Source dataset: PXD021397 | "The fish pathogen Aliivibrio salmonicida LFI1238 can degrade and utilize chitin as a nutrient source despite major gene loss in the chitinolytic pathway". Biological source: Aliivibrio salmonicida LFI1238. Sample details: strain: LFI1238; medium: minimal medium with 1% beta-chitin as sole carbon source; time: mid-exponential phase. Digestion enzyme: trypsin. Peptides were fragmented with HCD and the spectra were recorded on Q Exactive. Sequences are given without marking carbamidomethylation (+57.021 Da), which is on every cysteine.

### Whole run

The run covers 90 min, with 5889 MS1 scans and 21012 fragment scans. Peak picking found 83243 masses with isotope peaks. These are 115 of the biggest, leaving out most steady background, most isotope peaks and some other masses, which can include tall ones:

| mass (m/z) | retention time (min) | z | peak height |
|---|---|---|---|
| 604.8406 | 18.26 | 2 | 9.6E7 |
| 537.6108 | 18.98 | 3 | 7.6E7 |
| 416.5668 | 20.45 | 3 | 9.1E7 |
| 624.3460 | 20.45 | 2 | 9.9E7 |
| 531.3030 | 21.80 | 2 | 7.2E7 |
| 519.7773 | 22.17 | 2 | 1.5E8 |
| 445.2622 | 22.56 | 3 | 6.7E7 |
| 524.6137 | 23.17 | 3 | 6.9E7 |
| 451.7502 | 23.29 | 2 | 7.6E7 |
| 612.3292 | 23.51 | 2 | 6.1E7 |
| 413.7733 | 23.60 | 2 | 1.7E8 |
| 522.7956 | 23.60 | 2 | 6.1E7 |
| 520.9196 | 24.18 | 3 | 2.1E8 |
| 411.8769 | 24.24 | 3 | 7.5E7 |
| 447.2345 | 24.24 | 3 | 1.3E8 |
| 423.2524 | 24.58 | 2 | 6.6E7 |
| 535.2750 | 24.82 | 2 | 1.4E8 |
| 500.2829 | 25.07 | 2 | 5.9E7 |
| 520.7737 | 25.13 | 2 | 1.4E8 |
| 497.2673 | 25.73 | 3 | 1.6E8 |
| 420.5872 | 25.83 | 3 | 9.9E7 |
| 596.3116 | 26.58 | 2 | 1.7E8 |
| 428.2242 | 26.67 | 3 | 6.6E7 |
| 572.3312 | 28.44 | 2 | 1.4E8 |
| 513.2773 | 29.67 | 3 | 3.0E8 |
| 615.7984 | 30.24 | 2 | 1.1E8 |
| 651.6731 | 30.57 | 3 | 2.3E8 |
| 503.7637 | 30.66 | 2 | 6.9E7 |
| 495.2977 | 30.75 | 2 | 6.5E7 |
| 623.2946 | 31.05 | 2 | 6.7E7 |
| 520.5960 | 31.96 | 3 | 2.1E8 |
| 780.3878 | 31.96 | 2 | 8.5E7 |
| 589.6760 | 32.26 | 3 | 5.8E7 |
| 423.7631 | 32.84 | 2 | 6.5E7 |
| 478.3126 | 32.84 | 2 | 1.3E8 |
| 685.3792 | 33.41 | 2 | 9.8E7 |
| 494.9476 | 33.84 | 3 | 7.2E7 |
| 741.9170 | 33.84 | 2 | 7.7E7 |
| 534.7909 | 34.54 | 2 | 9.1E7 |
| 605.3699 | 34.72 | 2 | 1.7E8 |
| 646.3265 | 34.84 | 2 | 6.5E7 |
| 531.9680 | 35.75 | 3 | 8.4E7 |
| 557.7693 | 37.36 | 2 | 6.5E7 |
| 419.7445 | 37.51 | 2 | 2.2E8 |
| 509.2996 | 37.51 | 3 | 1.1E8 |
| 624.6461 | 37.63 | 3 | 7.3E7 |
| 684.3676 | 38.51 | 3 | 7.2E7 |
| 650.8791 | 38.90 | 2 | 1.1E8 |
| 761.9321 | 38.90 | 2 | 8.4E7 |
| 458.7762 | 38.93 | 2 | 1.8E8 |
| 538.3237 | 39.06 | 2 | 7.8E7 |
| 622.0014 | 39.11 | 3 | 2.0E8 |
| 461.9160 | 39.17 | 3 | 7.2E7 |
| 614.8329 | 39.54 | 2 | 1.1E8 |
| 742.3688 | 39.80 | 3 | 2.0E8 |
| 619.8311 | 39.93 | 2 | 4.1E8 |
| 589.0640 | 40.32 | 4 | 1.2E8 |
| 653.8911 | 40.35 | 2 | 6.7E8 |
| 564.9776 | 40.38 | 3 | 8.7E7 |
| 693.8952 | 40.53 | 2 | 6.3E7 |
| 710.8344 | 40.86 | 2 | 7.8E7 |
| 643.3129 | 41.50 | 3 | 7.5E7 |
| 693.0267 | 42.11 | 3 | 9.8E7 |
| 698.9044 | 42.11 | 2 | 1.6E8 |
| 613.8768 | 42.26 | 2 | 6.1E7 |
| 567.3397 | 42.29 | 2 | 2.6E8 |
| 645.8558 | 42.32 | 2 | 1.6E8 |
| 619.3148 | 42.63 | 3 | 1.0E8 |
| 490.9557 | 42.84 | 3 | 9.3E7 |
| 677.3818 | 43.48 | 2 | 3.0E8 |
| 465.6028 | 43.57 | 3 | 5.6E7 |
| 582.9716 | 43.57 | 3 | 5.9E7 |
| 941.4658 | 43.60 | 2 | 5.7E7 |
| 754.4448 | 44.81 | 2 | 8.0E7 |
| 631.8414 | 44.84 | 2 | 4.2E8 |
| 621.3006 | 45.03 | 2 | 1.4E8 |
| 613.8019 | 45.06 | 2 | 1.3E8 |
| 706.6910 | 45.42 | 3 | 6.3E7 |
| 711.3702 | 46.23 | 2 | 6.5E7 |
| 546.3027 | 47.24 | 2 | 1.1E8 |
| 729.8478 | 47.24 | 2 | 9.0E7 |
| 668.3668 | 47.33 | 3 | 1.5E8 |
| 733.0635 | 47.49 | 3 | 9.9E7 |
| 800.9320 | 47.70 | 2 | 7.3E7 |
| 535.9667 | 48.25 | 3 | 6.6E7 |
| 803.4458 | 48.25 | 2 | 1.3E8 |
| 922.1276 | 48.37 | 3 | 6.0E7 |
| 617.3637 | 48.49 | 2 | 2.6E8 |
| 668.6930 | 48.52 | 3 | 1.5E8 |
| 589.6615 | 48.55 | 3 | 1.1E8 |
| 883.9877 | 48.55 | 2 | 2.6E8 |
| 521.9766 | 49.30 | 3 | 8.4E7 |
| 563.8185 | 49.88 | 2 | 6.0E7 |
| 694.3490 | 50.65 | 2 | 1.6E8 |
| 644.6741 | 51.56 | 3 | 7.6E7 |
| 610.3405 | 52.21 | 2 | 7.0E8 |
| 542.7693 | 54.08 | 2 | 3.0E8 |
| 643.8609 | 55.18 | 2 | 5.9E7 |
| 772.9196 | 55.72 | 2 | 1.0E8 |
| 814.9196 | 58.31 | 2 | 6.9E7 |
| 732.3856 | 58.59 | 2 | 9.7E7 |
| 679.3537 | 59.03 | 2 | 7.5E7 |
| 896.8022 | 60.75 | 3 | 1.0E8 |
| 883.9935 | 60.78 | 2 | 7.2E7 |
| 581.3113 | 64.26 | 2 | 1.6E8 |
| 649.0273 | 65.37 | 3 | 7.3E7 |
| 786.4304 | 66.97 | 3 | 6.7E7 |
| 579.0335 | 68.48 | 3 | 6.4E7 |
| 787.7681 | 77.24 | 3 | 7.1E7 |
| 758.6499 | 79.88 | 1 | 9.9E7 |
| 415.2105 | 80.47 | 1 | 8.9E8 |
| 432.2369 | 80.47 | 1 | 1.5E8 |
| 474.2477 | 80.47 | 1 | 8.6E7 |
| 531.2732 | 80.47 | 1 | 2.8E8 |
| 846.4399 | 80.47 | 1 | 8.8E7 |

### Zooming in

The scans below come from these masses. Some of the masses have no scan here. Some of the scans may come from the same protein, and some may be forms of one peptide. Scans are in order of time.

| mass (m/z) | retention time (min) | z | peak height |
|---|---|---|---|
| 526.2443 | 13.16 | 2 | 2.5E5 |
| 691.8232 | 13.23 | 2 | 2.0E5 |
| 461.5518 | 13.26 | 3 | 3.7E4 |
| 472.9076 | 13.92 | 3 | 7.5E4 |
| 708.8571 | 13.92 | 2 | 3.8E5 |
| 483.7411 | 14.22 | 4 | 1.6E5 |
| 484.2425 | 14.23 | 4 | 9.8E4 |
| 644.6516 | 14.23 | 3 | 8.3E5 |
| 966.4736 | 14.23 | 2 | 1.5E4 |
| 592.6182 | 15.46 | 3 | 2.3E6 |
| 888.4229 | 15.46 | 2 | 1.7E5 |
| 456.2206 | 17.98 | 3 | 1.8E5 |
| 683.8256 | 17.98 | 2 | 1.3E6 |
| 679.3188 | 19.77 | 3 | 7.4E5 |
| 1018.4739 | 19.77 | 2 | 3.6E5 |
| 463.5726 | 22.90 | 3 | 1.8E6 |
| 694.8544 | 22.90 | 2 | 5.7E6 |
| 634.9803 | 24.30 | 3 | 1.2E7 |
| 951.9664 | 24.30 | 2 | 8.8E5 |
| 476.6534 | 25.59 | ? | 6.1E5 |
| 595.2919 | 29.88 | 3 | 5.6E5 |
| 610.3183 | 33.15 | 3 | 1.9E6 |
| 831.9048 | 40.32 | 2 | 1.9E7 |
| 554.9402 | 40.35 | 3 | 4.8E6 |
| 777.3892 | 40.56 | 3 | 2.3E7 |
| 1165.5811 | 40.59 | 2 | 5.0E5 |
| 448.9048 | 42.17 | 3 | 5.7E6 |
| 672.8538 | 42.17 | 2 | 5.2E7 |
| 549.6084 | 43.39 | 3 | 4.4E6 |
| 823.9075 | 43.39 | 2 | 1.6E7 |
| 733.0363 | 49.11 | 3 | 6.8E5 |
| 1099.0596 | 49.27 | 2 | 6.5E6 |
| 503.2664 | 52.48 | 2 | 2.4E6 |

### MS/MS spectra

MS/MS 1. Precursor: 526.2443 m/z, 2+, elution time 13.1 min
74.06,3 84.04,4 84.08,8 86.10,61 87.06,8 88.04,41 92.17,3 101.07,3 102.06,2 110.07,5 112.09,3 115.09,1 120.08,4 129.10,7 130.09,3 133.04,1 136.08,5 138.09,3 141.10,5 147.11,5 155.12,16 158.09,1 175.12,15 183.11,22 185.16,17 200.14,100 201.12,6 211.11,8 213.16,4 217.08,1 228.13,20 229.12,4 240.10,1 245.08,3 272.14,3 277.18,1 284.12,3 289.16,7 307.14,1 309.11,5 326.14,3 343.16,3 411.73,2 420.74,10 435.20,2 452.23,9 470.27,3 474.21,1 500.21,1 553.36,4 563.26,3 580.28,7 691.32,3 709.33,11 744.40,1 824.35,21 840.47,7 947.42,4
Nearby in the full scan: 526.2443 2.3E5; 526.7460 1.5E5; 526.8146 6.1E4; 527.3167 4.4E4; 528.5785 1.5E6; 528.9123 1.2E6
Interpreted peaks:
175.12: y1
289.16: y2
452.23: y3
580.28: y4
709.33: y5
824.35: y6
228.13: b2
343.16: b3
158.09: y1-NH3
272.14: y2-NH3
435.20: y3-NH3
563.26: y4-NH3
691.32: y5-H2O
211.11: b2-NH3
326.14: b3-NH3
87.06: a1
200.14: a2
201.12: int LD-CO
217.08: int DE-CO
229.12: int LD
245.08: int DE
84.04: imm(E-H2O)
86.10: imm(L/I)
88.04: imm(D)
101.07: imm(Q)
102.06: imm(E)
112.09: imm(R-NH3)
136.08: imm(Y)
Best candidate: NLDEQYNR, probability 99%

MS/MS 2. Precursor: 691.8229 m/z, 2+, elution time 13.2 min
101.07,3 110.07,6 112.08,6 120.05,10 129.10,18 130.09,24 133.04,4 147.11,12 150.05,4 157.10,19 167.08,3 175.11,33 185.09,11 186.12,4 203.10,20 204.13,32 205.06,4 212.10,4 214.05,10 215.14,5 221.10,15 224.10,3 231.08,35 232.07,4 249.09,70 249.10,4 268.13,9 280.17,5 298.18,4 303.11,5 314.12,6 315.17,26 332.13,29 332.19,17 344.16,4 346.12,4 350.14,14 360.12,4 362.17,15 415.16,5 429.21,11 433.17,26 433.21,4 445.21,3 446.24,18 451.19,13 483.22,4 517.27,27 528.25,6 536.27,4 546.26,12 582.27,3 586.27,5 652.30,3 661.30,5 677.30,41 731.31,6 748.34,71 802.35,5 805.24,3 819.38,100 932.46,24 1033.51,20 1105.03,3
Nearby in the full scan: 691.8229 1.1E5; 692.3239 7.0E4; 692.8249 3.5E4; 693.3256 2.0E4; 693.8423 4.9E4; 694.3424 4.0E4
Interpreted peaks:
147.11: y1
204.13: y2
332.19: y3
446.24: y4
517.27: y5
677.30: y6
748.34: y7
819.38: y8
932.46: y9
1033.51: y10
203.10: b2
350.14: b3
451.19: b4
129.10: y1-H2O
130.09: y1-NH3
186.12: y2-H2O
315.17: y3-NH3
429.21: y4-NH3
731.31: y7-NH3
802.35: y8-NH3
185.09: b2-H2O
332.13: b3-H2O
433.17: b4-H2O
546.26: b5-H2O
175.11: a2
215.14: int TL
221.10: int TM[Oxidation]-CO
231.08: int TM[Oxidation]-H2O
232.07: int AC
249.09: int TM[Oxidation]
303.11: int AAC
344.16: int M[Oxidation]TL-H2O
346.12: int CAN
362.17: int M[Oxidation]TL
101.07: imm(Q)
133.04: imm(C(cam))
Best candidate: TTM[Oxidation]TLAACANQGK, probability 99%

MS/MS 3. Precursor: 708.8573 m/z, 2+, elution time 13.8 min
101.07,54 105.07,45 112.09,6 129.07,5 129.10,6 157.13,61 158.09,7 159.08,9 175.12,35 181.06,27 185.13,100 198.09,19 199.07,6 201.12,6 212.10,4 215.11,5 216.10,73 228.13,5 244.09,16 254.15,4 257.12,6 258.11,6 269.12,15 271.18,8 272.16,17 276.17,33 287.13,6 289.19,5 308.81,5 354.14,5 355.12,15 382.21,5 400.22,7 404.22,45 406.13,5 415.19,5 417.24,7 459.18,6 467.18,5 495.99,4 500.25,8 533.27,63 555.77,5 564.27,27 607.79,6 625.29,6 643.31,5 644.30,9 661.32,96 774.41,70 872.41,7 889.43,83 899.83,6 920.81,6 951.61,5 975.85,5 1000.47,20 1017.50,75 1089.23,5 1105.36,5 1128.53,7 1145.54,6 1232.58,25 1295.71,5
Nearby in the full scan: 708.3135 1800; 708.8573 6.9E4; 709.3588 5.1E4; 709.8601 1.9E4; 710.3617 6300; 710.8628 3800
Interpreted peaks:
175.12: y1
276.17: y2
404.22: y3
533.27: y4
661.32: y5
774.41: y6
889.43: y7
1017.50: y8
1145.54: y9
1232.58: y10
185.13: b2
272.16: b3
400.22: b4
643.31: b6
158.09: y1-NH3
644.30: y5-NH3
872.41: y7-NH3
1000.47: y8-NH3
500.25: y8-H2O²⁺
1128.53: y9-NH3
564.27: y9-H2O²⁺
607.79: y10-H2O²⁺
254.15: b3-H2O
382.21: b4-H2O
625.29: b6-H2O
157.13: a2
159.08: int AS
198.09: int SQ-H2O
216.10: int SQ
244.09: int QD
257.12: int QQ
258.11: int QE
269.12: int ASQ-H2O
287.13: int ASQ
415.19: int ASQQ
459.18: int SQQD
101.07: imm(Q)
112.09: imm(R-NH3)
Best candidate: LASQQDIQEQTR, probability 99%

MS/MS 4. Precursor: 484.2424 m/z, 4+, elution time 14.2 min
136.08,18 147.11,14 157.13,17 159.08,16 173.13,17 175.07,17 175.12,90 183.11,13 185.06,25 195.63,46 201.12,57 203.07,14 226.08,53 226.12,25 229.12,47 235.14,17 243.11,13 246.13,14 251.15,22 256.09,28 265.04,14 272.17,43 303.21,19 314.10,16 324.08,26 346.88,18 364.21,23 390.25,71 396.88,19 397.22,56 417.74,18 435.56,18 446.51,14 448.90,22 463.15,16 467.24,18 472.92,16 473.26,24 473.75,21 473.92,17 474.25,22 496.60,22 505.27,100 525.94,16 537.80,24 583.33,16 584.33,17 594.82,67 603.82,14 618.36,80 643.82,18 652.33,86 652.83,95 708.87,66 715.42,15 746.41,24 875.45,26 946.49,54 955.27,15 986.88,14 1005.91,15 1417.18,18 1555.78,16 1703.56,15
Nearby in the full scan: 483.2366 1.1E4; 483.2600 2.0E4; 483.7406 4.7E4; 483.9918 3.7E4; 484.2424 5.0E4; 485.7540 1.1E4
Interpreted peaks:
175.12: y1
303.21: y2
390.25: y3
195.63: y3²⁺
505.27: y4
618.36: y5
746.41: y6
875.45: y7
946.49: y8
473.75: y8²⁺
537.80: y9²⁺
594.82: y10²⁺
396.88: y10³⁺
652.33: y11²⁺
708.87: y12²⁺
472.92: y12³⁺
496.60: y13³⁺
243.11: b2
643.82: y11-NH3²⁺
226.08: b2-NH3
159.08: int SA
175.07: int DS-CO
185.06: int DS-H2O
201.12: int LD-CO
203.07: int DS
229.12: int LD
397.22: y10³⁺ 13C
473.26: y12³⁺ 13C
474.25: y8²⁺ 13C
652.83: y11²⁺ 13C
Best candidate: NQDSALDNKAEQLDSKR with an M+2 precursor, probability 99%

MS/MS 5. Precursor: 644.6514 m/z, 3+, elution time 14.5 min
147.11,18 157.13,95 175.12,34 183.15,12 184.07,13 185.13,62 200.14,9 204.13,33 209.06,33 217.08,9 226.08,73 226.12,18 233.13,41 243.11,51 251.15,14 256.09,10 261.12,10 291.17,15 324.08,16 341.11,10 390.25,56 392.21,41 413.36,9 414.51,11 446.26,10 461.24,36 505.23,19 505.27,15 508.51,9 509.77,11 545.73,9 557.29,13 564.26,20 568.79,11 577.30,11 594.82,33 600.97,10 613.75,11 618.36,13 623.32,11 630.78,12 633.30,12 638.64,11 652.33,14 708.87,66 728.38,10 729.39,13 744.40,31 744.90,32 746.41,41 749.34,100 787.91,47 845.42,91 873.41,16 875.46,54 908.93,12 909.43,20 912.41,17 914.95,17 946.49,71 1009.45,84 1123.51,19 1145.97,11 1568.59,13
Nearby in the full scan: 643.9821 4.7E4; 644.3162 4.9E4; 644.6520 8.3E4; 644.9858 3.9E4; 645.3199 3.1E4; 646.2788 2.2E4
Interpreted peaks:
175.12: y1
390.25: y3
505.27: y4
618.36: y5
746.41: y6
875.46: y7
946.49: y8
594.82: y10²⁺
652.33: y11²⁺
708.87: y12²⁺
744.40: y13²⁺
787.91: y14²⁺
845.42: y15²⁺
243.11: b2
729.39: y6-NH3
226.08: b2-NH3
341.11: b3-NH3
638.64: precursor-H2O³⁺
157.13: int AL-CO
185.13: int AL
200.14: int KA
744.90: y13²⁺ 13C
Best candidate: NQDSALDNKAEQLDSKR, probability 99%

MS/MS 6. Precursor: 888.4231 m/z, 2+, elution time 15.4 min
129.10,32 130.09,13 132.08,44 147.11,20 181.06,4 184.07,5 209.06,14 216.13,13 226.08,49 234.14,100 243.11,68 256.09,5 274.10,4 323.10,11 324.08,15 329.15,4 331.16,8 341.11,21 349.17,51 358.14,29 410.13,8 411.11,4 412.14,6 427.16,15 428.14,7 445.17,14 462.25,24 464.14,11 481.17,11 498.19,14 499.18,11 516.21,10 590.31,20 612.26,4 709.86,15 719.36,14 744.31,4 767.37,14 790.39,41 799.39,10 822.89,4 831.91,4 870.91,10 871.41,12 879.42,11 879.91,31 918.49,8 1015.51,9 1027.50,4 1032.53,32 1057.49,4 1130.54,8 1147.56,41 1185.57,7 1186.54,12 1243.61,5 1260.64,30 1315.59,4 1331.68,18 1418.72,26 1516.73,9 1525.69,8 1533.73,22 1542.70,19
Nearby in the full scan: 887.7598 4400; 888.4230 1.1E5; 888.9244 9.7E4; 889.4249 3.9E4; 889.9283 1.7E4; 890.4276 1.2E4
Relative to scan 5, this peptide measures about 156.10 Da lighter. The peaks in common include scan 5's b2. Shifted by that mass: scan 5's y3 to 234.14 (y2 here), y4 to 349.17 (y3 here), y5 to 462.25 (y4 here), y6 to 590.31 (y5 here), y7 to 719.36 (y6 here).
Interpreted peaks:
147.11: y1
234.14: y2
349.17: y3
462.25: y4
590.31: y5
719.36: y6
790.39: y7
918.49: y8
1032.53: y9
1147.56: y10
1260.64: y11
1331.68: y12
1418.72: y13
709.86: y13²⁺
1533.73: y14
767.37: y14²⁺
243.11: b2
358.14: b3
445.17: b4
516.21: b5
744.31: b7
1057.49: b10
1186.54: b11
1542.70: b14
129.10: y1-H2O
130.09: y1-NH3
216.13: y2-H2O
331.16: y3-H2O
1015.51: y9-NH3
1130.54: y10-NH3
1243.61: y11-NH3
822.89: y15-NH3²⁺
226.08: b2-NH3
341.11: b3-NH3
427.16: b4-H2O
428.14: b4-NH3
498.19: b5-H2O
499.18: b5-NH3
612.26: b6-NH3
1525.69: b14-NH3
879.42: precursor-H2O²⁺
879.91: precursor-NH3²⁺
256.09: int DSA-H2O
274.10: int DSA
329.15: int AEQ
Best candidate: NQDSALDNKAEQLDSK, probability 99%

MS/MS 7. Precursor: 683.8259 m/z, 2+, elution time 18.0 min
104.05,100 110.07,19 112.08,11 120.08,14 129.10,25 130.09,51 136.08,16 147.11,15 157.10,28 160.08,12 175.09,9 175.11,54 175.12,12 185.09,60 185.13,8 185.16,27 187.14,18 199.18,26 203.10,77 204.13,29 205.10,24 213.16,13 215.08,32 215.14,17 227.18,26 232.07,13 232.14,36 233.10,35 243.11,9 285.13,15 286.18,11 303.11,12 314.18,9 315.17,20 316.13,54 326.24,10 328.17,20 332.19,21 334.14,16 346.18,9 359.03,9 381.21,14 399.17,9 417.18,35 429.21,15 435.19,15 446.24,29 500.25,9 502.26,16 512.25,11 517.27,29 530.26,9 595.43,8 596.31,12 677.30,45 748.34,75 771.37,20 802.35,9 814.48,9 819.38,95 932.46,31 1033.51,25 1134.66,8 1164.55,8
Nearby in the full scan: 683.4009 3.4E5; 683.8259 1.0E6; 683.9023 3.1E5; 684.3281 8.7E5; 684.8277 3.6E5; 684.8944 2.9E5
Relative to scan 2, this peptide measures about 15.99 Da lighter. The peaks in common include that scan's y3, y4, y5, y6, y7, y8, y9 and y10. Shifted by that mass: that scan's b3 to 334.14, b4 to 435.19.
Interpreted peaks:
147.11: y1
204.13: y2
332.19: y3
446.24: y4
517.27: y5
677.30: y6
748.34: y7
819.38: y8
932.46: y9
1033.51: y10
1164.55: y11
203.10: b2
334.14: b3
435.19: b4
129.10: y1-H2O
130.09: y1-NH3
314.18: y3-H2O
315.17: y3-NH3
429.21: y4-NH3
500.25: y5-NH3
802.35: y8-NH3
185.09: b2-H2O
316.13: b3-H2O
417.18: b4-H2O
530.26: b5-H2O
175.11: a2
185.13: int LA
187.14: int TL-CO
205.10: int TM-CO
215.08: int TM-H2O
215.14: int TL
232.07: int AC
233.10: int TM
243.11: int NQ
286.18: int TLA
303.11: int AAC
328.17: int MTL-H2O
346.18: int MTL
104.05: imm(M)
Best candidate: TTMTLAACANQGK, probability 99%

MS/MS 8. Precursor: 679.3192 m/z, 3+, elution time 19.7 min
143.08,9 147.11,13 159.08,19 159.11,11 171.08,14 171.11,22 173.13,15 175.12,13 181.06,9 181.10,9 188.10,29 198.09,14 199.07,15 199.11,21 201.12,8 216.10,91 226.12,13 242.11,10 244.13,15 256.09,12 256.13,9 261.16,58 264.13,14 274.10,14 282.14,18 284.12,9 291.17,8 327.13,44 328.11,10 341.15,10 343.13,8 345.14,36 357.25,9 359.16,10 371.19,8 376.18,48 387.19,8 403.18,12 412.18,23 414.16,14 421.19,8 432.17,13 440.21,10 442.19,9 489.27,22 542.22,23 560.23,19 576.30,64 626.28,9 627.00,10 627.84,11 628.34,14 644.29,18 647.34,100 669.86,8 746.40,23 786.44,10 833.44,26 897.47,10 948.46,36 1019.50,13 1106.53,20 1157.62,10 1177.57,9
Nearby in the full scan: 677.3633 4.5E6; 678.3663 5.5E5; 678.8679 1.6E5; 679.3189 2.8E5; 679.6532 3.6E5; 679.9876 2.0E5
Interpreted peaks:
147.11: y1
261.16: y2
376.18: y3
489.27: y4
576.30: y5
647.34: y6
746.40: y7
833.44: y8
948.46: y9
1019.50: y10
1106.53: y11
1177.57: y12
216.10: b2
345.14: b3
432.17: b4
560.23: b5
244.13: y2-NH3
359.16: y3-NH3
198.09: b2-H2O
199.07: b2-NH3
327.13: b3-H2O
328.11: b3-NH3
414.16: b4-H2O
542.22: b5-H2O
188.10: a2
159.08: int AS
171.11: int VA
173.13: int SI-CO
181.10: int PT-H2O
199.11: int PT
201.12: int SI
226.12: int QP
256.09: int SAD-H2O
274.10: int SAD
371.19: int PTTA
387.19: int ASID
442.19: int ESQP
Best candidate: NTESQPTTASADSVASIDNK, probability 99%

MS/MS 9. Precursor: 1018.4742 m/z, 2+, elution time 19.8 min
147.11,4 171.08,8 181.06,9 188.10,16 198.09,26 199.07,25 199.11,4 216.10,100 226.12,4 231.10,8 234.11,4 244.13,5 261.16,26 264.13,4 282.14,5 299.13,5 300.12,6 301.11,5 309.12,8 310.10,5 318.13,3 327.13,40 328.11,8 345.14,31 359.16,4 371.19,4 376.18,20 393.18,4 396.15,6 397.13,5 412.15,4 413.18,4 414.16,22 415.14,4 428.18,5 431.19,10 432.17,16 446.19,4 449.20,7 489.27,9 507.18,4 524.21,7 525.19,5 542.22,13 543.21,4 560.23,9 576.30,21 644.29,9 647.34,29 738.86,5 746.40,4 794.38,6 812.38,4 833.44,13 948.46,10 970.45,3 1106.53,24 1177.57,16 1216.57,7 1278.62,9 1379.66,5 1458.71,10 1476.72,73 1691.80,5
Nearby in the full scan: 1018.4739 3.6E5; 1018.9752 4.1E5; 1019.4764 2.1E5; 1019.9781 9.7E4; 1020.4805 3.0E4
Same neutral mass as scan 8, in a different charge state and at about the same time. Shared peaks include that scan's y4, y5, y6, y7, y8, y9, y11 and y12.
Interpreted peaks:
147.11: y1
261.16: y2
376.18: y3
489.27: y4
576.30: y5
647.34: y6
746.40: y7
833.44: y8
948.46: y9
1106.53: y11
1177.57: y12
1278.62: y13
1379.66: y14
1476.72: y15
738.86: y15²⁺
1691.80: y17
216.10: b2
345.14: b3
432.17: b4
560.23: b5
244.13: y2-NH3
359.16: y3-NH3
1458.71: y15-H2O
794.38: y16-NH3²⁺
198.09: b2-H2O
199.07: b2-NH3
327.13: b3-H2O
328.11: b3-NH3
414.16: b4-H2O
415.14: b4-NH3
542.22: b5-H2O
543.21: b5-NH3
188.10: a2
199.11: int PT
226.12: int QP
231.10: int TE
300.12: int TES-H2O
318.13: int TES
371.19: int PTTA
446.19: int TESQ
Best candidate: NTESQPTTASADSVASIDNK, probability 99%

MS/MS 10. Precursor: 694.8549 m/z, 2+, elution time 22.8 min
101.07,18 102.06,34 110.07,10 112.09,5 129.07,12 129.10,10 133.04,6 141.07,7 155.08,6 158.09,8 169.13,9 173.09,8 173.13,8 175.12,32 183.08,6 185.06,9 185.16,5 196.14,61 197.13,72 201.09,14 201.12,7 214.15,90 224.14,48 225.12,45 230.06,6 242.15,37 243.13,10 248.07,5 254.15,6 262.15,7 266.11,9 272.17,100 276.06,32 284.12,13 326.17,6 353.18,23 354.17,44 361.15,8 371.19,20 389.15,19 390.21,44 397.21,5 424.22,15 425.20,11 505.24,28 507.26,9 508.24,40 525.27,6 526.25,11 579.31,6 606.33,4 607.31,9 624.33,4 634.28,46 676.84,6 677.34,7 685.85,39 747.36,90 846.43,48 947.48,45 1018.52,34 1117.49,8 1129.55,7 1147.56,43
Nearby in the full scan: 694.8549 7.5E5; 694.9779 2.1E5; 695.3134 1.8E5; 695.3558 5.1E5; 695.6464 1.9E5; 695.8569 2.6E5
Interpreted peaks:
175.12: y1
262.15: y2
390.21: y3
505.24: y4
634.28: y5
747.36: y6
846.43: y7
947.48: y8
1018.52: y9
1147.56: y10
242.15: b2
371.19: b3
158.09: y1-NH3
1129.55: y10-H2O
224.14: b2-H2O
225.12: b2-NH3
353.18: b3-H2O
354.17: b3-NH3
424.22: b4-H2O
425.20: b4-NH3
525.27: b5-H2O
526.25: b5-NH3
624.33: b6-H2O
101.07: a1
214.15: a2
685.85: precursor-H2O²⁺
155.08: int AT-H2O
173.09: int AT
173.13: int TV-CO
183.08: int EA-H2O
201.09: int EA
201.12: int TV
243.13: int LE
102.06: imm(E)
112.09: imm(R-NH3)
Best candidate: QLEATVIEDQSR, probability 99%

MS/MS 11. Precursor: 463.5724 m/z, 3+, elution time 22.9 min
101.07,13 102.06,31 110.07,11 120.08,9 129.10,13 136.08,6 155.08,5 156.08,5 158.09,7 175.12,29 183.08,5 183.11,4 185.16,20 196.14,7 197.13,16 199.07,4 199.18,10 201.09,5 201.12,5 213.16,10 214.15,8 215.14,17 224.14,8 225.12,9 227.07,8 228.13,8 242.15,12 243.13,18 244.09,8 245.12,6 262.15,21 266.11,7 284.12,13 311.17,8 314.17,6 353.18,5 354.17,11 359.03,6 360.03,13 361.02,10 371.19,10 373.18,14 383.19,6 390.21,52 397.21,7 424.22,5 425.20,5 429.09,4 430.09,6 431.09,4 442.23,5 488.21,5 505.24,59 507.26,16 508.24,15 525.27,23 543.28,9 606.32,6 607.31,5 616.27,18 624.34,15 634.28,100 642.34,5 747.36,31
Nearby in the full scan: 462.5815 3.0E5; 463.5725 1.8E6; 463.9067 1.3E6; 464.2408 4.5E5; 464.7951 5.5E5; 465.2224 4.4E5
The same neutral mass as scan 10, in a different charge state and at about the same time. Recurring here: that scan's b2, b3, y1, y2, y3, y4, y5 and y6.
Interpreted peaks:
175.12: y1
262.15: y2
390.21: y3
505.24: y4
634.28: y5
747.36: y6
383.19: y10³⁺
242.15: b2
371.19: b3
442.23: b4
543.28: b5
642.34: b6
158.09: y1-NH3
245.12: y2-NH3
373.18: y3-NH3
488.21: y4-NH3
616.27: y5-H2O
224.14: b2-H2O
225.12: b2-NH3
353.18: b3-H2O
354.17: b3-NH3
424.22: b4-H2O
425.20: b4-NH3
525.27: b5-H2O
624.34: b6-H2O
101.07: a1
214.15: a2
183.08: int EA-H2O
183.11: int TV-H2O
185.16: int VI-CO
201.09: int EA
201.12: int TV
213.16: int VI
215.14: int LE-CO
243.13: int LE
244.09: int DQ
314.17: int LEA
102.06: imm(E)
Best candidate: QLEATVIEDQSR, probability 99%

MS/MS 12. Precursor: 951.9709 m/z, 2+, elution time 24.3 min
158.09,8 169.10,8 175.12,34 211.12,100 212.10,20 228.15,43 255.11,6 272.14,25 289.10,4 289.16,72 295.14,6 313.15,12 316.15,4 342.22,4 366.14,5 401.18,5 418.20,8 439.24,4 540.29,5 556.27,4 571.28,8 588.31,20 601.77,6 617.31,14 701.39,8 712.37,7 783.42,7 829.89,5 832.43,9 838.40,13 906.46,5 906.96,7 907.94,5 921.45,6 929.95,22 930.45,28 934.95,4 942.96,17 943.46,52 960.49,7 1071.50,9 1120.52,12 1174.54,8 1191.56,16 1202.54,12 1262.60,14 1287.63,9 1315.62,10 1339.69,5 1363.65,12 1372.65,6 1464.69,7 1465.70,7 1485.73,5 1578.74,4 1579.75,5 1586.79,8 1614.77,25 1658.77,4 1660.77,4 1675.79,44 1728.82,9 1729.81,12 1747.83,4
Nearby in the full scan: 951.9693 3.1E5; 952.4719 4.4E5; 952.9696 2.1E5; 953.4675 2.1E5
Interpreted peaks:
175.12: y1
289.16: y2
418.20: y3
588.31: y5
701.39: y6
832.43: y7
960.49: y8
1120.52: y9
1191.56: y10
1262.60: y11
1363.65: y12
1464.69: y13
1578.74: y14
1675.79: y15
838.40: y15²⁺
228.15: b2
439.24: b4
540.29: b5
712.37: b7
1071.50: b10
1202.54: b11
601.77: b11²⁺
1315.62: b12
1372.65: b13
1485.73: b14
1614.77: b15
1728.82: b16
158.09: y1-NH3
272.14: y2-NH3
401.18: y3-NH3
571.28: y5-NH3
1174.54: y10-NH3
1658.77: y15-NH3
829.89: y15-NH3²⁺
907.94: y16-NH3²⁺
211.12: b2-NH3
1287.63: a12
942.96: precursor-H2O²⁺
212.10: int PN
289.10: int CQ
295.14: int PNT-H2O
313.15: int PNT
556.27: int PNTTAA
1465.70: y13 13C
1579.75: y14 13C
1729.81: b16 13C
Best candidate: ARPNTTAACQMLGLENR, probability 99%

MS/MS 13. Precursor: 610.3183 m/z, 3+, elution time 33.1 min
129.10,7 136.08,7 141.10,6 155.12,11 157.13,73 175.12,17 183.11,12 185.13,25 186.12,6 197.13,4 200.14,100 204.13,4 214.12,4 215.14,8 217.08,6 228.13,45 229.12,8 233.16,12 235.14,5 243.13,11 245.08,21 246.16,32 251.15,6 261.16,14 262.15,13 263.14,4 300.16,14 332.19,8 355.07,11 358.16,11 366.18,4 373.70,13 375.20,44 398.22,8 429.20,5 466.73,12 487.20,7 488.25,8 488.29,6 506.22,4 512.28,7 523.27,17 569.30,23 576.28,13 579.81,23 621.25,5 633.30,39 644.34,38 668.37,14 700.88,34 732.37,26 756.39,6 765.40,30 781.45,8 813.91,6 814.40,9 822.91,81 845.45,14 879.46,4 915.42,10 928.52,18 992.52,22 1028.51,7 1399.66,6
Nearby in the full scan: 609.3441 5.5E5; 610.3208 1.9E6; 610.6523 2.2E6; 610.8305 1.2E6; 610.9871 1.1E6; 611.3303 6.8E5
Interpreted peaks:
175.12: y1
246.16: y2
375.20: y3
373.70: y6²⁺
466.73: y8²⁺
523.27: y9²⁺
579.81: y10²⁺
644.34: y11²⁺
700.88: y12²⁺
765.40: y13²⁺
822.91: y14²⁺
879.46: y15²⁺
185.13: b2
300.16: b3
429.20: b4
915.42: y8-NH3
1028.51: y9-NH3
756.39: y13-H2O²⁺
813.91: y14-H2O²⁺
814.40: y14-NH3²⁺
157.13: a2
215.14: int EL-CO
217.08: int ES
229.12: int LD
243.13: int EL
245.08: int DE
358.16: int LDE
487.20: int DELE
Best candidate: ALDELEILGESRQEAR, probability 99%
Likely co-fragmented peptide: NIFLVGPM[Oxidation]GAGK, charge 2, m/z 610.33; its peaks: y2 204.13, b2 228.13, y4 332.19, b4 488.29, y6 576.28, y7 633.30, y8 732.37, y9 845.45, y10 992.52

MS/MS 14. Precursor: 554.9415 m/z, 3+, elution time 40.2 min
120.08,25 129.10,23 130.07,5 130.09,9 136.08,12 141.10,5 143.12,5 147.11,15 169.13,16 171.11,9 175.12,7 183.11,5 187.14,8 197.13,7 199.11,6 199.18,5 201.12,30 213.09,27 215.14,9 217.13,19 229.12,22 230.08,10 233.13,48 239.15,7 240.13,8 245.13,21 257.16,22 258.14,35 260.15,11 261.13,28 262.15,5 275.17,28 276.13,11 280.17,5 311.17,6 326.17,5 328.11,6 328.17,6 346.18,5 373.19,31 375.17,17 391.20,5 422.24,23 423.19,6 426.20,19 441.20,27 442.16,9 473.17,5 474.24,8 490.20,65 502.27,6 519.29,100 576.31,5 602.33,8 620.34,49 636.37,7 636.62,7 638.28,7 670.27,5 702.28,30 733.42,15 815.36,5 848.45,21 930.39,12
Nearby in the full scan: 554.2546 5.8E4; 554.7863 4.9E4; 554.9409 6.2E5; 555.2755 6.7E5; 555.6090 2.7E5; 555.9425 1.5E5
Interpreted peaks:
147.11: y1
275.17: y2
422.24: y3
519.29: y4
260.15: y4²⁺
620.34: y5
733.42: y6
848.45: y7
261.13: b2
375.17: b3
490.20: b4
702.28: b6
815.36: b7
930.39: b8
129.10: y1-H2O
130.09: y1-NH3
257.16: y2-H2O
258.14: y2-NH3
502.27: y4-NH3
602.33: y5-H2O
197.13: b2-CH4SO
311.17: b3-CH4SO
426.20: b4-CH4SO
473.17: b4-NH3
638.28: b6-CH4SO
233.13: a2
171.11: int TP-CO
187.14: int IT-CO
199.11: int TP
201.12: int DL-CO
213.09: int DP
215.14: int IT
217.13: int PF-CO
229.12: int DL
230.08: int ND
245.13: int PF
276.13: int FQ
326.17: int PDL
328.11: int DPD
328.17: int TPF-H2O
346.18: int TPF
373.19: int PFQ
441.20: int DPDL
442.16: int NDPD
474.24: int TPFQ
120.08: imm(F)
Best candidate: M[Oxidation]INDPDLDITPFQK, probability 99%

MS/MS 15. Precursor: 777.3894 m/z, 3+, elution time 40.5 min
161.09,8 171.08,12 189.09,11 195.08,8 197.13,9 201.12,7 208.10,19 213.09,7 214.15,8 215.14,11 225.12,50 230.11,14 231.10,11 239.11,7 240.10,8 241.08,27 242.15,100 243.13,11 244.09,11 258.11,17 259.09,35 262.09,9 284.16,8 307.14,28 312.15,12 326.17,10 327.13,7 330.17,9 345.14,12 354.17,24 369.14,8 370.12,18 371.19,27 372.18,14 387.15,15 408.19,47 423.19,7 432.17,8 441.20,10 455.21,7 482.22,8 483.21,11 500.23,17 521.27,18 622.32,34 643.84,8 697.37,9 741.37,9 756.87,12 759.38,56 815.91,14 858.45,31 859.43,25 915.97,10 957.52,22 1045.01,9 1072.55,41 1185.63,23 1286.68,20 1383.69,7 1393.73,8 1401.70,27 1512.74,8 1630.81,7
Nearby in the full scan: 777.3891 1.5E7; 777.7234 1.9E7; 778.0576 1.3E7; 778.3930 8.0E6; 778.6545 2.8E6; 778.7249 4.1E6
Interpreted peaks:
307.14: y2
408.19: y3
521.27: y4
622.32: y5
759.38: y6
858.45: y7
957.52: y8
1072.55: y9
1185.63: y10
1286.68: y11
643.84: y11²⁺
1401.70: y12
1630.81: y14
815.91: y14²⁺
859.43: y15²⁺
915.97: y16²⁺
1045.01: y18²⁺
242.15: b2
371.19: b3
500.23: b4
741.37: y6-H2O
1383.69: y12-H2O
1512.74: y13-NH3
756.87: y13-NH3²⁺
225.12: b2-NH3
354.17: b3-NH3
482.22: b4-H2O
483.21: b4-NH3
214.15: a2
161.09: int ST-CO
171.08: int ST-H2O
189.09: int ST
197.13: int TL-H2O
201.12: int LS
215.14: int TL
230.11: int TQ
231.10: int EE-CO
239.11: int HT
240.10: int QE-H2O
241.08: int EE-H2O
243.13: int EL
244.09: int QD
258.11: int QE
259.09: int EE
262.09: int TC
312.15: int ELS-H2O
327.13: int TQD-H2O
330.17: int ELS
345.14: int TQD
369.14: int QEE-H2O
372.18: int EEL
387.15: int QEE
432.17: int STQD
Best candidate: LQEELSTQDTLDVVHTITCK, probability 99%

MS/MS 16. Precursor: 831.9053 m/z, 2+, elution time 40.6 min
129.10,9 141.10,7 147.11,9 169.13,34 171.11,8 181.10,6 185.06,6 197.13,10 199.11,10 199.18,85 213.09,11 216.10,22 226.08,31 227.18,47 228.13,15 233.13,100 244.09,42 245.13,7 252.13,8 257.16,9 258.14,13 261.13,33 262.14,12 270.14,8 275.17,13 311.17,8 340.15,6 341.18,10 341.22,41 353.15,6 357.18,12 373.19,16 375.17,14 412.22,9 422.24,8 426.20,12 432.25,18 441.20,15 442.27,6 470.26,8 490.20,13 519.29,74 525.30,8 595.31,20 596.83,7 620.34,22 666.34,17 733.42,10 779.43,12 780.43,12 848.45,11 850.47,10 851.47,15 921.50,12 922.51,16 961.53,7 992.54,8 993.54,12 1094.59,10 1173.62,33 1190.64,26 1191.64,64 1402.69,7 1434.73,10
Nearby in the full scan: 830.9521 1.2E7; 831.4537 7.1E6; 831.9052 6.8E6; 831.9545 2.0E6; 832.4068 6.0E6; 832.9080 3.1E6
The same neutral mass as scan 14, at another charge and at about the same time. Shared peaks include that scan's b4, y1, y2, y3, y4, y5, y6 and y7.
Interpreted peaks:
147.11: y1
275.17: y2
422.24: y3
519.29: y4
620.34: y5
733.42: y6
848.45: y7
961.53: y8
1173.62: y10
1402.69: y12
261.13: b2
375.17: b3
490.20: b4
129.10: y1-H2O
257.16: y2-H2O
258.14: y2-NH3
197.13: b2-CH4SO
311.17: b3-CH4SO
426.20: b4-CH4SO
233.13: a2
373.19: int PFQ
441.20: int DPDL
Best candidate: M[Oxidation]INDPDLDITPFQK, probability 99%

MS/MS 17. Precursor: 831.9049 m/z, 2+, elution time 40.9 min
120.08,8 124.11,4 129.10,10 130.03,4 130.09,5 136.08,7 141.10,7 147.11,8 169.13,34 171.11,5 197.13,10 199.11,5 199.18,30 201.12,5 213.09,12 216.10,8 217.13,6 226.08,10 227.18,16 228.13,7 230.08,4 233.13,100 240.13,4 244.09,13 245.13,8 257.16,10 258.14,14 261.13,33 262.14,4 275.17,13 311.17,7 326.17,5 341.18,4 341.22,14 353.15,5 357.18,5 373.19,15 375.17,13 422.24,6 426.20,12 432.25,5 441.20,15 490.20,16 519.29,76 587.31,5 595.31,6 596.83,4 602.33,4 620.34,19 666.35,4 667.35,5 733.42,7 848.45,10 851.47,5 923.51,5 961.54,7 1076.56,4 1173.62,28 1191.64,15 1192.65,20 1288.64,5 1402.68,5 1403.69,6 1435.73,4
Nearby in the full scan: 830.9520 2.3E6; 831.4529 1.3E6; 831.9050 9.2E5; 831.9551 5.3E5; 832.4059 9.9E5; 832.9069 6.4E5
The same precursor as scan 16 and at about the same time. The peaks in common include that scan's y3, y4, y5, y6, y7, y8, y10 and y12.
Interpreted peaks:
147.11: y1
275.17: y2
422.24: y3
519.29: y4
620.34: y5
733.42: y6
848.45: y7
961.54: y8
1076.56: y9
1173.62: y10
587.31: y10²⁺
1288.64: y11
1402.68: y12
261.13: b2
375.17: b3
490.20: b4
129.10: y1-H2O
130.09: y1-NH3
257.16: y2-H2O
258.14: y2-NH3
602.33: y5-H2O
197.13: b2-CH4SO
311.17: b3-CH4SO
426.20: b4-CH4SO
233.13: a2
171.11: int TP-CO
199.11: int TP
213.09: int DP
217.13: int PF-CO
228.13: int IN
230.08: int ND
245.13: int PF
326.17: int PDL
373.19: int PFQ
441.20: int DPDL
120.08: imm(F)
1403.69: y12 13C
Best candidate: M[Oxidation]INDPDLDITPFQK, probability 99%

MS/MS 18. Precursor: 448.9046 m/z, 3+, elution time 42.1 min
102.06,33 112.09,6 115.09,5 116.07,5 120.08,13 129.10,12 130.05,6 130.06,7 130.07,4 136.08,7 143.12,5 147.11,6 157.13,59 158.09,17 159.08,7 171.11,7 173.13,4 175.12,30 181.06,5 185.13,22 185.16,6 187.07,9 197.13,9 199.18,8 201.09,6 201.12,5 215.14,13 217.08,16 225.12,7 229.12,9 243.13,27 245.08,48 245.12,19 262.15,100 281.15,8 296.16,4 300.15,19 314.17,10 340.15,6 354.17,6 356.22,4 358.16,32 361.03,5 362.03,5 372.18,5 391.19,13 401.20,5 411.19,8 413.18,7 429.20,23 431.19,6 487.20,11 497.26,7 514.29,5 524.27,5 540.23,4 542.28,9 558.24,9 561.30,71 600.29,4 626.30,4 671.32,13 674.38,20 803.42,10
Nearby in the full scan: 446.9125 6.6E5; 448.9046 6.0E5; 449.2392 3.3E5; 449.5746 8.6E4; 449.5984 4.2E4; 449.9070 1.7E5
Against scan 13, this peptide measures about 484.24 Da lighter. The peaks in common include scan 13's b2, b3, b4 and y1. Moved by the same mass, divided by the ion's charge: scan 13's y9²⁺ to 281.15 (y5²⁺ here).
Interpreted peaks:
175.12: y1
262.15: y2
391.19: y3
561.30: y5
281.15: y5²⁺
674.38: y6
803.42: y7
185.13: b2
300.15: b3
429.20: b4
542.28: b5
671.32: b6
158.09: y1-NH3
245.12: y2-NH3
431.19: y4-NH3
411.19: b4-H2O
524.27: b5-H2O
157.13: a2
401.20: a4
514.29: a5
143.12: int LG-CO
159.08: int GE-CO
171.11: int LG
187.07: int GE
201.12: int LD-CO
215.14: int EL-CO
217.08: int ES
225.12: int EL-H2O
229.12: int LD
243.13: int EL
245.08: int DE
340.15: int LDE-H2O
354.17: int ELE-H2O
356.22: int LEI
358.16: int LDE
372.18: int ELE
487.20: int DELE
102.06: imm(E)
112.09: imm(R-NH3)
Best candidate: ALDELEILGESR, probability 99%

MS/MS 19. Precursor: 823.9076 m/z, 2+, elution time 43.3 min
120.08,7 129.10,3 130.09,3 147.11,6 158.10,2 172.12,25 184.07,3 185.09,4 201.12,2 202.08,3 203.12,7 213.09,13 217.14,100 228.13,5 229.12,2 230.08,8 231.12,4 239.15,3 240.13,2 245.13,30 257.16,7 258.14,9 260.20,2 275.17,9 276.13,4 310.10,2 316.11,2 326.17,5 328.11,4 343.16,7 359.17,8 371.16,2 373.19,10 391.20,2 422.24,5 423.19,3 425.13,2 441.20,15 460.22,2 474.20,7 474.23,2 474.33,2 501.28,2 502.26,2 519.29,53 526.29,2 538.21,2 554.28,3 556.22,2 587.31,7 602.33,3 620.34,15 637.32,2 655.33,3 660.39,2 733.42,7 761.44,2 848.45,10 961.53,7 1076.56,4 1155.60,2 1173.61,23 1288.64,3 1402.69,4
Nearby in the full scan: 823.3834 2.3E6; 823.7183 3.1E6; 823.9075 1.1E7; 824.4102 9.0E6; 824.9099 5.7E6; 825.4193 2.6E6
Compared with scan 17, the neutral mass is about 15.99 Da lighter. Recurring here: scan 17's y6, y7, y8, y9, y10, y10²⁺, y11 and y12. Shifted by that mass: scan 17's b2 to 245.13, b3 to 359.17, b4 to 474.20.
Interpreted peaks:
147.11: y1
275.17: y2
422.24: y3
519.29: y4
620.34: y5
733.42: y6
848.45: y7
961.53: y8
1076.56: y9
1173.61: y10
587.31: y10²⁺
1288.64: y11
1402.69: y12
245.13: b2
359.17: b3
474.20: b4
129.10: y1-H2O
130.09: y1-NH3
257.16: y2-H2O
258.14: y2-NH3
501.28: y4-H2O
502.26: y4-NH3
602.33: y5-H2O
1155.60: y10-H2O
217.14: a2
185.09: int DP-CO
201.12: int DL-CO
202.08: int ND-CO
213.09: int DP
228.13: int IN
229.12: int DL
230.08: int ND
276.13: int FQ
326.17: int PDL
328.11: int DPD
343.16: int IND
373.19: int PFQ
441.20: int DPDL
474.23: int TPFQ
554.28: int PDLDI
655.33: int PDLDIT
120.08: imm(F)
Best candidate: MINDPDLDITPFQK, probability 99%

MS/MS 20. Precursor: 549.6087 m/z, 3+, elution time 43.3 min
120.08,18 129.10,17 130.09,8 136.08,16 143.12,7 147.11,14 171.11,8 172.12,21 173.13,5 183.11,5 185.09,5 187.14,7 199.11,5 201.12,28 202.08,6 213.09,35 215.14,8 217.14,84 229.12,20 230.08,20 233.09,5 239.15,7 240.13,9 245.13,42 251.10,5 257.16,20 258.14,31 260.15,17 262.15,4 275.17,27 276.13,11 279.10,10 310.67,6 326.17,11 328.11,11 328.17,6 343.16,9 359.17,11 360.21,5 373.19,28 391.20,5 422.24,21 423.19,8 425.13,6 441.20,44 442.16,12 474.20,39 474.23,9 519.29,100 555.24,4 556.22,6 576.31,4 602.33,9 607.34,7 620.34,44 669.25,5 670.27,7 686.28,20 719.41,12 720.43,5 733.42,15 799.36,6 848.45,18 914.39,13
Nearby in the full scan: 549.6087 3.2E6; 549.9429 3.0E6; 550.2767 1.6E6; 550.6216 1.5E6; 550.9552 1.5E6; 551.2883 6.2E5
The same neutral mass as scan 19, at another charge and at about the same time. Recurring here: scan 19's b4, y1, y2, y3, y4, y5, y6 and y7.
Interpreted peaks:
147.11: y1
275.17: y2
422.24: y3
519.29: y4
260.15: y4²⁺
620.34: y5
310.67: y5²⁺
733.42: y6
848.45: y7
245.13: b2
359.17: b3
474.20: b4
686.28: b6
799.36: b7
914.39: b8
129.10: y1-H2O
130.09: y1-NH3
257.16: y2-H2O
258.14: y2-NH3
602.33: y5-H2O
669.25: b6-NH3
217.14: a2
171.11: int TP-CO
185.09: int DP-CO
187.14: int IT-CO
199.11: int TP
201.12: int DL-CO
202.08: int ND-CO
213.09: int DP
215.14: int IT
229.12: int DL
230.08: int ND
276.13: int FQ
326.17: int PDL
328.11: int DPD
343.16: int IND
373.19: int PFQ
441.20: int DPDL
442.16: int NDPD
474.23: int TPFQ
120.08: imm(F)
Best candidate: MINDPDLDITPFQK, probability 99%

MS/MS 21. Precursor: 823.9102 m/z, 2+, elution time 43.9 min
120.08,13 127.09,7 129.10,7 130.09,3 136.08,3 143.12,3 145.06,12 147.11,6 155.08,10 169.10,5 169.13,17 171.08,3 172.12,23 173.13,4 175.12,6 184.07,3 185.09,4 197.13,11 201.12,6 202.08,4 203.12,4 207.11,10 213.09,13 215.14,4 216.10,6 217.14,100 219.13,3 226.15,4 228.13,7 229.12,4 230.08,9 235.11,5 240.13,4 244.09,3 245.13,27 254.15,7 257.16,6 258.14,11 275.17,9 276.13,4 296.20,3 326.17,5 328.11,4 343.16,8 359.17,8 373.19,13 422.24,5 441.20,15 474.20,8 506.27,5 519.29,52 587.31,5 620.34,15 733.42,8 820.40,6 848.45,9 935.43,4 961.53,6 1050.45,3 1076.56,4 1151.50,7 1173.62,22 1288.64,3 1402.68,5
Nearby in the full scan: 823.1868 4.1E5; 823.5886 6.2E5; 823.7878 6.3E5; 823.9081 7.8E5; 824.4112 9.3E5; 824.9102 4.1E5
Same neutral mass as scan 20, in a different charge state. The peaks in common include that scan's b4, y1, y2, y3, y4, y5, y6 and y7.
Interpreted peaks:
147.11: y1
275.17: y2
422.24: y3
519.29: y4
620.34: y5
733.42: y6
848.45: y7
961.53: y8
1076.56: y9
1173.62: y10
587.31: y10²⁺
1288.64: y11
1402.68: y12
245.13: b2
359.17: b3
474.20: b4
129.10: y1-H2O
130.09: y1-NH3
257.16: y2-H2O
258.14: y2-NH3
217.14: a2
185.09: int DP-CO
197.13: int IT-H2O
201.12: int DL-CO
202.08: int ND-CO
213.09: int DP
215.14: int IT
228.13: int IN
229.12: int DL
230.08: int ND
276.13: int FQ
326.17: int PDL
328.11: int DPD
343.16: int IND
373.19: int PFQ
441.20: int DPDL
120.08: imm(F)
Best candidate: MINDPDLDITPFQK, probability 99%

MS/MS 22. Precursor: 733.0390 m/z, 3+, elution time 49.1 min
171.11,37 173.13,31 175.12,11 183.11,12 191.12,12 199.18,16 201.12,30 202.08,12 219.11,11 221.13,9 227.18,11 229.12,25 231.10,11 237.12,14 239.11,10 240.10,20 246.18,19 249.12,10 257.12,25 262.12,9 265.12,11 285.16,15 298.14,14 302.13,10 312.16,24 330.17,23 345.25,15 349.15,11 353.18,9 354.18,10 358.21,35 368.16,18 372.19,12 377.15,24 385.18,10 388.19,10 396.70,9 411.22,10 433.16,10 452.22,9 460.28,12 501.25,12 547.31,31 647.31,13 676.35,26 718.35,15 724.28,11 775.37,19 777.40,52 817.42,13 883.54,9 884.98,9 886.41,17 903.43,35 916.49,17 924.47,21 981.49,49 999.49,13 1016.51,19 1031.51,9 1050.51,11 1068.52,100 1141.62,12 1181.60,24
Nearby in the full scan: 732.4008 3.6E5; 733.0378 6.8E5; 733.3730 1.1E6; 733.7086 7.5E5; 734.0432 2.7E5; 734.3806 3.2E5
Interpreted peaks:
246.18: y2
345.25: y3
173.13: y3²⁺
460.28: y4
547.31: y5
676.35: y6
777.40: y7
924.47: y8
981.49: y9
1068.52: y10
1181.60: y11
171.11: b2
285.16: b3
372.19: b4
647.31: b6
775.37: b7
903.43: b8
1016.51: b9
330.17: y6-NH3²⁺
1050.51: y10-H2O
354.18: b4-H2O
501.25: b5-H2O
886.41: b8-NH3
999.49: b9-NH3
183.11: int IS-H2O
199.18: int LI-CO
201.12: int IS
202.08: int NS
221.13: int FT-CO
227.18: int LI
231.10: int TE
249.12: int FT
257.12: int QQ
302.13: int SDV
349.15: int NSF
385.18: int QQQ
433.16: int TESD
Best candidate: AVNSFQQQLISGFTESDVVK, probability 90%

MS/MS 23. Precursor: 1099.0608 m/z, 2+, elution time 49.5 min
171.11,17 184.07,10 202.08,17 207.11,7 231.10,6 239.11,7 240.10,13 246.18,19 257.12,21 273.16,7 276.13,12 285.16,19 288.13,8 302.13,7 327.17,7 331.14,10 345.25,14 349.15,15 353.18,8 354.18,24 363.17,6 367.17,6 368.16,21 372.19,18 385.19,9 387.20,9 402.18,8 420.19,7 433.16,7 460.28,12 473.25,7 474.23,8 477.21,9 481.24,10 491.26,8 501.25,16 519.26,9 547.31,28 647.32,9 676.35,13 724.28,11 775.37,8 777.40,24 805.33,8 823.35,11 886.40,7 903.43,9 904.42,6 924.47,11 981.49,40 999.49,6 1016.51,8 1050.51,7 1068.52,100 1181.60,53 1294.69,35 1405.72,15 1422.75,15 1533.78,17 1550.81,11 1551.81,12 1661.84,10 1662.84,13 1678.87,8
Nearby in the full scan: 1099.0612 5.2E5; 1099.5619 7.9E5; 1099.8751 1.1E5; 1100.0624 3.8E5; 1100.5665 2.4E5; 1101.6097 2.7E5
The same neutral mass as scan 22, at another charge and at about the same time. The peaks in common include that scan's y4, y5, y6, y7, y8, y9, y10 and y11.
Interpreted peaks:
246.18: y2
345.25: y3
460.28: y4
547.31: y5
676.35: y6
777.40: y7
924.47: y8
981.49: y9
1068.52: y10
1181.60: y11
1294.69: y12
1422.75: y13
1550.81: y14
1678.87: y15
171.11: b2
285.16: b3
372.19: b4
519.26: b5
647.32: b6
775.37: b7
903.43: b8
1016.51: b9
1050.51: y10-H2O
1405.72: y13-NH3
1533.78: y14-NH3
1661.84: y15-NH3
354.18: b4-H2O
501.25: b5-H2O
886.40: b8-NH3
999.49: b9-NH3
491.26: a5
184.07: int NS-H2O
202.08: int NS
231.10: int TE
257.12: int QQ
276.13: int FQ
302.13: int SDV
331.14: int NSF-H2O
349.15: int NSF
363.17: int SFQ
385.19: int QQQ
433.16: int TESD
477.21: int NSFQ
1551.81: y14 13C
1662.84: y15-NH3 13C
Best candidate: AVNSFQQQLISGFTESDVVK, probability 99%

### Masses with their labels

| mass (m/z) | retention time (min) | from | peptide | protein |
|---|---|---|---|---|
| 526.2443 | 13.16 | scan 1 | NLDEQYNR | Exported protein (B6ES89) |
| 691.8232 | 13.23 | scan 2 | TTM[Oxidation]TLAACANQGK | Exported protein (B6ES89) |
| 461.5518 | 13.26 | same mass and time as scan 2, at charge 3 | TTM[Oxidation]TLAACANQGK | Exported protein (B6ES89) |
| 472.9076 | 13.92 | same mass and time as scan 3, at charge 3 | LASQQDIQEQTR | Exported protein (B6ES89) |
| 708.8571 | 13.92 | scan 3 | LASQQDIQEQTR | Exported protein (B6ES89) |
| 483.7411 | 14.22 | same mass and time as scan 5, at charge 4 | NQDSALDNKAEQLDSKR | Exported protein (B6ES89) |
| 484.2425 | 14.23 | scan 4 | NQDSALDNKAEQLDSKR with an M+2 precursor | Exported protein (B6ES89) |
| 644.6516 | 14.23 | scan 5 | NQDSALDNKAEQLDSKR | Exported protein (B6ES89) |
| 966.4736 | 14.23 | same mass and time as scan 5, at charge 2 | NQDSALDNKAEQLDSKR | Exported protein (B6ES89) |
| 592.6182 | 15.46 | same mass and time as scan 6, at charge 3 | NQDSALDNKAEQLDSK | Exported protein (B6ES89) |
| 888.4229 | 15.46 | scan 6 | NQDSALDNKAEQLDSK | Exported protein (B6ES89) |
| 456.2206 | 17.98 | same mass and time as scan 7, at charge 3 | TTMTLAACANQGK | Exported protein (B6ES89) |
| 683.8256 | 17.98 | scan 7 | TTMTLAACANQGK | Exported protein (B6ES89) |
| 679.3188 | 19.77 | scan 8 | NTESQPTTASADSVASIDNK | Exported protein (B6ES89) |
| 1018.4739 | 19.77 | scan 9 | NTESQPTTASADSVASIDNK | Exported protein (B6ES89) |
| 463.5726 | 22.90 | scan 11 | QLEATVIEDQSR | Exported protein (B6ES89) |
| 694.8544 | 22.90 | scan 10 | QLEATVIEDQSR | Exported protein (B6ES89) |
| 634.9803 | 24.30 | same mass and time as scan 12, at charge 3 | ARPNTTAACQMLGLENR | Exported protein (B6ES89) |
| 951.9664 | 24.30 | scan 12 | ARPNTTAACQMLGLENR | Exported protein (B6ES89) |
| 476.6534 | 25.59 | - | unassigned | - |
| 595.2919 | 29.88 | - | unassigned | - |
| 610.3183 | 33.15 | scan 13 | ALDELEILGESRQEAR | Exported protein (B6ES89) |
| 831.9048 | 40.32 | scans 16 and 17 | M[Oxidation]INDPDLDITPFQK | Exported protein (B6ES89) |
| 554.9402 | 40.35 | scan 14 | M[Oxidation]INDPDLDITPFQK | Exported protein (B6ES89) |
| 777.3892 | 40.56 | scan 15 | LQEELSTQDTLDVVHTITCK | Exported protein (B6ES89) |
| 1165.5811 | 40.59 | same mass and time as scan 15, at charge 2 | LQEELSTQDTLDVVHTITCK | Exported protein (B6ES89) |
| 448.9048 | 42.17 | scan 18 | ALDELEILGESR | Exported protein (B6ES89) |
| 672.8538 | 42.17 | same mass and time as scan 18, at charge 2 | ALDELEILGESR | Exported protein (B6ES89) |
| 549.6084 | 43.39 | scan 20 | MINDPDLDITPFQK | Exported protein (B6ES89) |
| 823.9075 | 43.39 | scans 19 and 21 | MINDPDLDITPFQK | Exported protein (B6ES89) |
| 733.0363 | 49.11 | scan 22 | AVNSFQQQLISGFTESDVVK | Exported protein (B6ES89) |
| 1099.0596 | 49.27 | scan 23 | AVNSFQQQLISGFTESDVVK | Exported protein (B6ES89) |
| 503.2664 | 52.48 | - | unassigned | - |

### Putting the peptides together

- Scans 1, 2, 3, 4, 5, 6, 7, 8, 9, 10, 11, 12, 13, 14, 15, 16, 17, 18, 19, 20, 21, 22 and 23: 13 peptides of Exported protein (VSAL_II0821, B6ES89). These scans cover residues 34-53, 63-74, 80-96, 102-123, 140-151, 163-178, 182-214, 221-240 and 278-294 of its 624 residues.